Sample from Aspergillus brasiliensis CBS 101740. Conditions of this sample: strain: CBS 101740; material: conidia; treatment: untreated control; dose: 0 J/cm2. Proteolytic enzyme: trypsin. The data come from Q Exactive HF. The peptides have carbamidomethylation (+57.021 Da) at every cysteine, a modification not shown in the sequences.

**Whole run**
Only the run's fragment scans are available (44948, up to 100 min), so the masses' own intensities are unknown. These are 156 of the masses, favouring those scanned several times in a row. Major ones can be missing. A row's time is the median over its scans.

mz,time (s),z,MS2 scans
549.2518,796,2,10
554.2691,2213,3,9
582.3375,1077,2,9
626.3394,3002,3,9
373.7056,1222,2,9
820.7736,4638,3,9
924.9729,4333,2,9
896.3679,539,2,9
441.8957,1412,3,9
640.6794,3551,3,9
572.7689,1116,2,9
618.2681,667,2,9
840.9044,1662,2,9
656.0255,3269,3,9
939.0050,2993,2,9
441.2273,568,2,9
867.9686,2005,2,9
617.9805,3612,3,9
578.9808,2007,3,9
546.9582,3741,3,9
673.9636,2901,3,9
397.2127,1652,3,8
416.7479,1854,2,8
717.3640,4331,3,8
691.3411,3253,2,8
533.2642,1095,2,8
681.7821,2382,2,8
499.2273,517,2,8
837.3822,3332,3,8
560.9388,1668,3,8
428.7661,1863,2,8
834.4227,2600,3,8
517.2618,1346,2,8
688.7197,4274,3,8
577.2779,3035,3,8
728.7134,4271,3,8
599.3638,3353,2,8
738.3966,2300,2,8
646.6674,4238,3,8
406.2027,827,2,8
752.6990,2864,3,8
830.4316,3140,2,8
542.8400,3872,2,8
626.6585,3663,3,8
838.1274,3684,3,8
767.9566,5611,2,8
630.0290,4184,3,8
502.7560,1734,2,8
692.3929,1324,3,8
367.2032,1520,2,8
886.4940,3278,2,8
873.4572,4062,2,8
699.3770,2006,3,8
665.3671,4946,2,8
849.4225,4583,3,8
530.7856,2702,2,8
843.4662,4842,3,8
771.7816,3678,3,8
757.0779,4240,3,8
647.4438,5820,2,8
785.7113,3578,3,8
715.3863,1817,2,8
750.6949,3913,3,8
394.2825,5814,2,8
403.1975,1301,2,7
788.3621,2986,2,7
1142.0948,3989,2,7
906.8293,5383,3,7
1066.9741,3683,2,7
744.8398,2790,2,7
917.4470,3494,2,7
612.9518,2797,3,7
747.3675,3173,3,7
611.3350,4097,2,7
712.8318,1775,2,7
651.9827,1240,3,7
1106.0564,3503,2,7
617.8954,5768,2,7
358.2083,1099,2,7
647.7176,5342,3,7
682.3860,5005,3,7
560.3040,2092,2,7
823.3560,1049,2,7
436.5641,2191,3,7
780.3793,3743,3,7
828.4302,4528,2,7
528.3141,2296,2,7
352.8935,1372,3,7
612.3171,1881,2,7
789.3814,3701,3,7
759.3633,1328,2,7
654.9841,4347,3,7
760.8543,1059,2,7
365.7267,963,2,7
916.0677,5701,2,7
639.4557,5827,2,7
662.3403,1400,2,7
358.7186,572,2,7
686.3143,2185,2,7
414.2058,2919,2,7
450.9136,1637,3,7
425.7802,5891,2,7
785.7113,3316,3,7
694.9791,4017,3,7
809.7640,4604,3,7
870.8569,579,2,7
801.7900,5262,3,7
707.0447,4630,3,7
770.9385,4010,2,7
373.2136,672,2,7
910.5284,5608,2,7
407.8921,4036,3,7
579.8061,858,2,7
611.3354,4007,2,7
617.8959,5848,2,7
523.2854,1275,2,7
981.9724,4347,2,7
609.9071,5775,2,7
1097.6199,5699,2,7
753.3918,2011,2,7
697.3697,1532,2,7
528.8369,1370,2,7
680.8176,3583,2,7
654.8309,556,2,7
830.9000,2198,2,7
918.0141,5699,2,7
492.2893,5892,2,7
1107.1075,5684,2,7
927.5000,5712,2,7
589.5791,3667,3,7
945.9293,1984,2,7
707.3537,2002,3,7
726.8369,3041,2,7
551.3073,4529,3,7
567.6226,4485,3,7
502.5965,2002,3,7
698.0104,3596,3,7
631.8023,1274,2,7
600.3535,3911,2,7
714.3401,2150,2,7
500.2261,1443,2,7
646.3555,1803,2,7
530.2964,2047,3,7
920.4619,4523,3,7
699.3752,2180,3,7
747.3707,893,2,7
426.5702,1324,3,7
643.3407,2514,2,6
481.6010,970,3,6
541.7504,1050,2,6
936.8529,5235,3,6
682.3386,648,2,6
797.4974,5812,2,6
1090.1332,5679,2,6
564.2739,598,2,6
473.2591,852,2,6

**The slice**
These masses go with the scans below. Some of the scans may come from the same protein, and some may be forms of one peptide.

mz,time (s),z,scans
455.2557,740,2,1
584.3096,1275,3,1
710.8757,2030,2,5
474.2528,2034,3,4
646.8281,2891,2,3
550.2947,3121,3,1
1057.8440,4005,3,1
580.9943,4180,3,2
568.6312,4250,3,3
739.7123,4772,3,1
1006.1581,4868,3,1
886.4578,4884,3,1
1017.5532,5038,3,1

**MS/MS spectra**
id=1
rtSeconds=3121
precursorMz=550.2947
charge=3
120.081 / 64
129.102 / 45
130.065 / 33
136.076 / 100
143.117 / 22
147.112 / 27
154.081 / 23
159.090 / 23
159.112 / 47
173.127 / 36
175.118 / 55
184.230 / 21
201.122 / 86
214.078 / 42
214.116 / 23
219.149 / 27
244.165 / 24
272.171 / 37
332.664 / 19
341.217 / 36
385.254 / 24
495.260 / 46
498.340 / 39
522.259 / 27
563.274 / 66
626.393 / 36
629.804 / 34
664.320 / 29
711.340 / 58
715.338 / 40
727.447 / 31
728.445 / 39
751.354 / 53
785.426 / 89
Possible identities:
1) SLRLWELSTGETTR | 0.90
From: Uncharacterized protein (ASPBRDRAFT_39823, A0A1L9USF9)
Fragment assignments: imm(W) 159.09 | a2 173.13 | y1 175.12 | b2 201.12 | y6++ 332.66 | y5 563.27 | y6 664.32 | y7 751.35 | b6 785.43

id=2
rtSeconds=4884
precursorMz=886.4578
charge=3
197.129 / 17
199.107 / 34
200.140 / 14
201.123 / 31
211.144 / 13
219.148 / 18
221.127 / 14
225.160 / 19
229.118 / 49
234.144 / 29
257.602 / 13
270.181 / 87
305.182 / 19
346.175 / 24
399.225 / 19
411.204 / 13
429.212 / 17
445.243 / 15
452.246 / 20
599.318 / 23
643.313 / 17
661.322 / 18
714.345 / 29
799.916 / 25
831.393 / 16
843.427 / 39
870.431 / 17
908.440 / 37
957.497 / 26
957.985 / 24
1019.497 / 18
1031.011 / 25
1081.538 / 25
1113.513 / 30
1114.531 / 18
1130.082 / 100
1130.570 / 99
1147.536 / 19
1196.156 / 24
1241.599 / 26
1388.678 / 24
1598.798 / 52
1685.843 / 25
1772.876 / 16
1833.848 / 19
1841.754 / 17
Possible identities:
1) GIVEPTFVESPLFKDQGVDFFASK | 0.99
From: Malate dehydrogenase (ASPBRDRAFT_29325, A0A1L9ULA4)
Fragment assignments: internal-PT 199.11 | internal-VE-CO 201.12 | internal-PL 211.14 | internal-VE 229.12 | y2 234.14 | b3 270.18 | y3 305.18 | internal-PTF 346.18 | b4 399.23 | internal-PTFV 445.24 | y4 452.25 | y5 599.32 | y6 714.35 | y14++ 799.92 | y15++ 843.43 | y8 870.43 | y17++ 957.50 | y18++ 1031.01 | y19++ 1081.54 | y10 1113.51 | y20++ 1130.08 | y11 1241.60 | y12 1388.68 | y14 1598.80 | y15 1685.84

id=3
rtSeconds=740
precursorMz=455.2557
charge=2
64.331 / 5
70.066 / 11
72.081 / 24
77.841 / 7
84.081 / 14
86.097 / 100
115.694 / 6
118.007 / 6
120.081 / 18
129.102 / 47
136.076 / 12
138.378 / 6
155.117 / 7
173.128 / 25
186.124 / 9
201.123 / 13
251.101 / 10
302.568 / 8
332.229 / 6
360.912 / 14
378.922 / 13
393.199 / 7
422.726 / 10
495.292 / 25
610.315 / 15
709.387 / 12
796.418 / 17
Possible identities:
1) LSVDYGKK | 0.60
2) ISVYSVNK | 0.40
From: Tubulin alpha chain (ASPBRDRAFT_52902, A0A1L9UTJ5), if the peptide is right
Fragment assignments (top candidate): imm(V) 72.08 | imm(K-NH3) 84.08 | imm(L/I) 86.10 | y1-H2O 129.10 | imm(Y) 136.08 | a2 173.13 | internal-GK 186.12 | b2 201.12 | y3 332.23 | y4 495.29 | y5 610.32 | y6 709.39 | y7 796.42

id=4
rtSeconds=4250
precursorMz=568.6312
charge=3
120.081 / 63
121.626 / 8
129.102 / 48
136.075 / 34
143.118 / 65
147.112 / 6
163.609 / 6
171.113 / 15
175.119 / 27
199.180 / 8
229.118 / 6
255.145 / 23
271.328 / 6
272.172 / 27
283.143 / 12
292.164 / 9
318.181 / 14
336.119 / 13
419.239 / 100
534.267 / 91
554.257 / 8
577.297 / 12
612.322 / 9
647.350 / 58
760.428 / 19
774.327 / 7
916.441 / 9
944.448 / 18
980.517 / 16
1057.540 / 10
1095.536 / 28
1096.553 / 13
Possible identities: unidentified

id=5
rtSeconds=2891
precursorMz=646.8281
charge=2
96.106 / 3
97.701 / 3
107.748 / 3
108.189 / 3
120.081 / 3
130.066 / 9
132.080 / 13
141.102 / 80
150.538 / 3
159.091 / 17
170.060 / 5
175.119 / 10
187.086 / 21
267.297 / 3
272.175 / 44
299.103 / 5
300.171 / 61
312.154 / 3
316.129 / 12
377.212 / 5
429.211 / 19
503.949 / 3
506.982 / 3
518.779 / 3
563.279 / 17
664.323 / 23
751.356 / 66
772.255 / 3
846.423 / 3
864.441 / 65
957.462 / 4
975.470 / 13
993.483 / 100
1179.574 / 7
Against scan 1, this peptide measures about 356.22 Da lighter. Recurring here: that scan's y1, y5, y6 and y7. Moved by the same mass: scan 1's b6 to 429.21 (b3 here).
Possible identities:
1) LWELSTGETTR | 0.99
From: Uncharacterized protein (ASPBRDRAFT_39823, A0A1L9USF9)
Fragment assignments: imm(W) 159.09 | y1 175.12 | a2 272.18 | b2 300.17 | internal-WE 316.13 | y3 377.21 | b3 429.21 | y5 563.28 | y6 664.32 | y7 751.36 | y8-H2O 846.42 | y8 864.44 | y9-H2O 975.47 | y9 993.48 | y10 1179.57

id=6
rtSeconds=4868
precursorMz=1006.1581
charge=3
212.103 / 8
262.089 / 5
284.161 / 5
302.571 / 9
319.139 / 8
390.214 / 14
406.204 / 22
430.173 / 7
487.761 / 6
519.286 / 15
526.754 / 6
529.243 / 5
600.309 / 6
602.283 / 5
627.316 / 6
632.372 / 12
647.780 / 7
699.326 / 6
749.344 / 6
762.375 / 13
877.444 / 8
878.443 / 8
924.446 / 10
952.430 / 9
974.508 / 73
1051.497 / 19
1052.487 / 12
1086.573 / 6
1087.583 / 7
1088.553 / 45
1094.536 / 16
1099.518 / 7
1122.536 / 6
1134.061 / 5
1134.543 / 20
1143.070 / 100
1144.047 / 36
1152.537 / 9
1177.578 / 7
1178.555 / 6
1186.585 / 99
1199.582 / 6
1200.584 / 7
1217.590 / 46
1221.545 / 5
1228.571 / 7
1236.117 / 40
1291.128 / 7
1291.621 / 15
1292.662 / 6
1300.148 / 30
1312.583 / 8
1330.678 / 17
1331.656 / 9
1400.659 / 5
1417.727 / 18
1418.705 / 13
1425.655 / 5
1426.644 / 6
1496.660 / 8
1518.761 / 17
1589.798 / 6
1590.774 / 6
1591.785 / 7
Possible identities:
1) GTLEGHNGWVTCLATSLENPNMLLSGSR picked at isotope +2 | 0.99
From: Uncharacterized protein (ASPBRDRAFT_39823, A0A1L9USF9)
Fragment assignments: y4 406.20 | y9++ 487.76 | y5 519.29 | y6 632.37 | b12-H2O++ 647.78 | y8 877.44 | y8 13C 878.44 | b9 952.43 | y9 974.51 | b10 1051.50 | y10 1088.55 | b11-H2O 1134.54 | b11 1152.54 | y11-H2O 1199.58 | y11-NH3 1200.58 | y11 1217.59 | b12 1312.58 | y12 1330.68 | y13 1417.73 | b13 1425.66 | y14 1518.76 | y15 1589.80

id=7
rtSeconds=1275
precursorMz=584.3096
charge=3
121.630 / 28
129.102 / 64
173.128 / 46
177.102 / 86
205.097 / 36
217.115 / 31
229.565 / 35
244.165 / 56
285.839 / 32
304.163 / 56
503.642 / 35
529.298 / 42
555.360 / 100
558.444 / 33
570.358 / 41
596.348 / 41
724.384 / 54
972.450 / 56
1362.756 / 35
Possible identities:
1) GFVNEFGNSTKPTKPK | 0.90
From: Zn(2)-C6 fungal-type domain-containing protein (ASPBRDRAFT_53986, A0A1L9UQG1)
Fragment assignments: y1-H2O 129.10 | a2 177.10 | b2 205.10 | y2 244.17 | b3 304.16 | y10++ 529.30 | y5 570.36 | y13++ 724.38

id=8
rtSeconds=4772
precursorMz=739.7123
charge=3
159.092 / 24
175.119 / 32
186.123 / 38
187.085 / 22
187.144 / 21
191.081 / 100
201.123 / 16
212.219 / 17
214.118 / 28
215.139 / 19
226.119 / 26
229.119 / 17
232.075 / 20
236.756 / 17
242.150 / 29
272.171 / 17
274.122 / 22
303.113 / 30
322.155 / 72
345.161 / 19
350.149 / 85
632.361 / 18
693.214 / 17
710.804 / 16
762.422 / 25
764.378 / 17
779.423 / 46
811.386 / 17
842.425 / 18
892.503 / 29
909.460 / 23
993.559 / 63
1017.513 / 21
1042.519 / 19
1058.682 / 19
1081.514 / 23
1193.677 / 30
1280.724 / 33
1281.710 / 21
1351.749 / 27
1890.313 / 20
Possible identities:
1) YWLCAATASSITIFDLEKK | 0.99
From: Uncharacterized protein (ASPBRDRAFT_39823, A0A1L9USF9)
Fragment assignments: imm(W) 159.09 | internal-CAA 303.11 | a2 322.16 | internal-LCA 345.16 | b2 350.15 | y5 632.36 | y14++ 762.42 | y6 779.42 | y7 892.50 | y8 993.56 | y10 1193.68 | y11 1280.72 | y12 1351.75

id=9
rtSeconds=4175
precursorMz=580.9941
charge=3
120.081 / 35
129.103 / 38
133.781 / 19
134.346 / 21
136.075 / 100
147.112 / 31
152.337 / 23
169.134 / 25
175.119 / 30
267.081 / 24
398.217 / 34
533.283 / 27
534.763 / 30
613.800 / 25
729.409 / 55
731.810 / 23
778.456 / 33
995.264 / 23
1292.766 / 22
Possible identities:
1) IHFPLVAYAPVISADK | 0.90
From: Tubulin alpha chain (ASPBRDRAFT_52902, A0A1L9UTJ5)
Fragment assignments: imm(F) 120.08 | y1-H2O 129.10 | imm(Y) 136.08 | y1 147.11 | b3 398.22 | y5 533.28 | y7 729.41 | b7 778.46

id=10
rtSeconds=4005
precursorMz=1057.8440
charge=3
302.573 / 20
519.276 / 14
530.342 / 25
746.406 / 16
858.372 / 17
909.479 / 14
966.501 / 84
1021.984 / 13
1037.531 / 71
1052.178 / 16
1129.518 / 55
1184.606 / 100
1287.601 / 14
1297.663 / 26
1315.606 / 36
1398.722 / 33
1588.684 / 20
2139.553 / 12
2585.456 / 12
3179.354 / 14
Possible identities:
1) SREPECVSLAWSADGQTLFAGYTDNKIR | 0.90
From: Uncharacterized protein (ASPBRDRAFT_39823, A0A1L9USF9)
Fragment assignments: y9++ 519.28 | y4 530.34 | y6 746.41 | b7 858.37 | y7 909.48 | y8 966.50 | y18++ 1021.98 | y9 1037.53 | precursor-NH3+++ 1052.18 | b10 1129.52 | y10 1184.61 | a11 1287.60 | y11 1297.66 | b11 1315.61 | y12 1398.72 | b14 1588.68

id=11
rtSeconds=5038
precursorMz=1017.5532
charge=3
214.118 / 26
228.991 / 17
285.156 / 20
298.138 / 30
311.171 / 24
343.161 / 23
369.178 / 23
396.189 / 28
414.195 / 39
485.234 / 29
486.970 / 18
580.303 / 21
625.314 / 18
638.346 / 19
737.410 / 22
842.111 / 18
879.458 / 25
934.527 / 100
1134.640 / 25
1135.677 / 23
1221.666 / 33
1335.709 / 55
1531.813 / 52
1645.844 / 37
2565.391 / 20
Possible identities:
1) AAAEAAPEANILVIANPVNSTVPIVSEVYK | 0.90
From: Malate dehydrogenase (ASPBRDRAFT_29325, A0A1L9ULA4)
Fragment assignments: b3 214.12 | internal-APE 298.14 | internal-NPV 311.17 | b4 343.16 | internal-EAAP 369.18 | b5-H2O 396.19 | b5 414.20 | b6 485.23 | y5 625.31 | internal-PEANIL 638.35 | y8 934.53 | y10 1134.64 | b13 1221.67 | y12 1335.71 | y14 1531.81

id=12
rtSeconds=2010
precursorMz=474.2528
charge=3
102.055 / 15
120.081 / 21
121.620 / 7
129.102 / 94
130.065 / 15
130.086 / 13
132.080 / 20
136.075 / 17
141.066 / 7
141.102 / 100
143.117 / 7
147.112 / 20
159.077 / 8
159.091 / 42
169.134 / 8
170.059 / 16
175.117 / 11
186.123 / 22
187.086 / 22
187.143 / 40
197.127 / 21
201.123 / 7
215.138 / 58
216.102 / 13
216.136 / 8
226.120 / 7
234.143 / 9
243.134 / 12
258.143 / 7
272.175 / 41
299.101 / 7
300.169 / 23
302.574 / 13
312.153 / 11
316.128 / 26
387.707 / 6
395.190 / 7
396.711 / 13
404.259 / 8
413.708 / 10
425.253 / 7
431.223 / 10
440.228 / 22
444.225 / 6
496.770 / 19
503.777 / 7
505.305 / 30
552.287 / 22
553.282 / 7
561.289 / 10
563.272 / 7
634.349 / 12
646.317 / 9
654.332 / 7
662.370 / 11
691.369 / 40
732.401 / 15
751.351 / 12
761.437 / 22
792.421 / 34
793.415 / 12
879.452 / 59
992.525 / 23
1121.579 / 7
Relative to scan 5, this peptide measures about 128.09 Da heavier. Recurring here: that scan's b2. Moved by the same mass: scan 5's y3 to 505.31 (y4 here), y5 to 691.37 (y6 here), y6 to 792.42 (y7 here), y7 to 879.45 (y8 here), y8 to 992.53 (y9 here).
Possible identities:
1) LWELSTGETTRK | 0.99
From: Uncharacterized protein (ASPBRDRAFT_39823, A0A1L9USF9)
Fragment assignments: imm(E) 102.06 | y1-H2O 129.10 | y1-NH3 130.09 | y1 147.11 | imm(W) 159.09 | a2 272.18 | b2 300.17 | y7-H2O++ 387.71 | y7++ 396.71 | y3 404.26 | y8-H2O++ 431.22 | y8++ 440.23 | y9++ 496.77 | y4 505.31 | y10-H2O++ 552.29 | y10++ 561.29 | y5 634.35 | y11++ 654.33 | y6 691.37 | y7 792.42 | y8 879.45 | y9 992.53 | y10 1121.58

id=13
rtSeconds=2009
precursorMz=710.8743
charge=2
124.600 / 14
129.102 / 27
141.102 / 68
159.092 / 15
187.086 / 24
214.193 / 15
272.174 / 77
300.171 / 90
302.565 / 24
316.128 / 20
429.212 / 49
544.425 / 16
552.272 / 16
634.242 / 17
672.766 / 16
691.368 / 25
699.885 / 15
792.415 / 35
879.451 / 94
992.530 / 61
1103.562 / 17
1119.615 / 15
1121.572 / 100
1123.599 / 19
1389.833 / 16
The same neutral mass as scan 12, at another charge and at about the same time. Recurring here: scan 12's b2, y6, y7, y8, y9 and y10.
Possible identities:
1) LWELSTGETTRK | 0.90
From: Uncharacterized protein (ASPBRDRAFT_39823, A0A1L9USF9)
Fragment assignments: y1-H2O 129.10 | imm(W) 159.09 | a2 272.17 | b2 300.17 | internal-WE 316.13 | b3 429.21 | y6 691.37 | y7 792.42 | y8 879.45 | y9 992.53 | y10-H2O 1103.56 | y10 1121.57

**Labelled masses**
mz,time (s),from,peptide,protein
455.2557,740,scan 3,LSVDYGKK (uncertain),"Tubulin alpha chain (A0A1L9UTJ5), if the peptide is right"
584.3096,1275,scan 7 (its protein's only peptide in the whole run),GFVNEFGNSTKPTKPK,Zn(2)-C6 fungal-type domain-containing protein (A0A1L9UQG1) (rests on one peptide)
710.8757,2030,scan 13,LWELSTGETTRK,Uncharacterized protein (A0A1L9USF9)
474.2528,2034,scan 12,LWELSTGETTRK,Uncharacterized protein (A0A1L9USF9)
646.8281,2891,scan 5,LWELSTGETTR,Uncharacterized protein (A0A1L9USF9)
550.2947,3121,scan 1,SLRLWELSTGETTR,Uncharacterized protein (A0A1L9USF9)
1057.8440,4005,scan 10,SREPECVSLAWSADGQTLFAGYTDNKIR,Uncharacterized protein (A0A1L9USF9)
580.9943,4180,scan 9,IHFPLVAYAPVISADK,Tubulin alpha chain (A0A1L9UTJ5)
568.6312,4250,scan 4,unlabelled,-
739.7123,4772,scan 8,YWLCAATASSITIFDLEKK,Uncharacterized protein (A0A1L9USF9)
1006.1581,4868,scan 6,GTLEGHNGWVTCLATSLENPNMLLSGSR picked at isotope +2,Uncharacterized protein (A0A1L9USF9)
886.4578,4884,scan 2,GIVEPTFVESPLFKDQGVDFFASK,Malate dehydrogenase (A0A1L9ULA4)
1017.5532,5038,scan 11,AAAEAAPEANILVIANPVNSTVPIVSEVYK,Malate dehydrogenase (A0A1L9ULA4)

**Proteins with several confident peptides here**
- Scans 1, 5, 6, 8, 10, 12 and 13: 6 peptides of Uncharacterized protein (ASPBRDRAFT_39823, A0A1L9USF9). These scans cover residues 9-36, 86-100, 246-264 and 281-308 of its 316 residues.
- Scans 2 and 11: 2 peptides of Malate dehydrogenase (ASPBRDRAFT_29325, A0A1L9ULA4). These scans cover residues 127-156 and 270-293 of its 340 residues.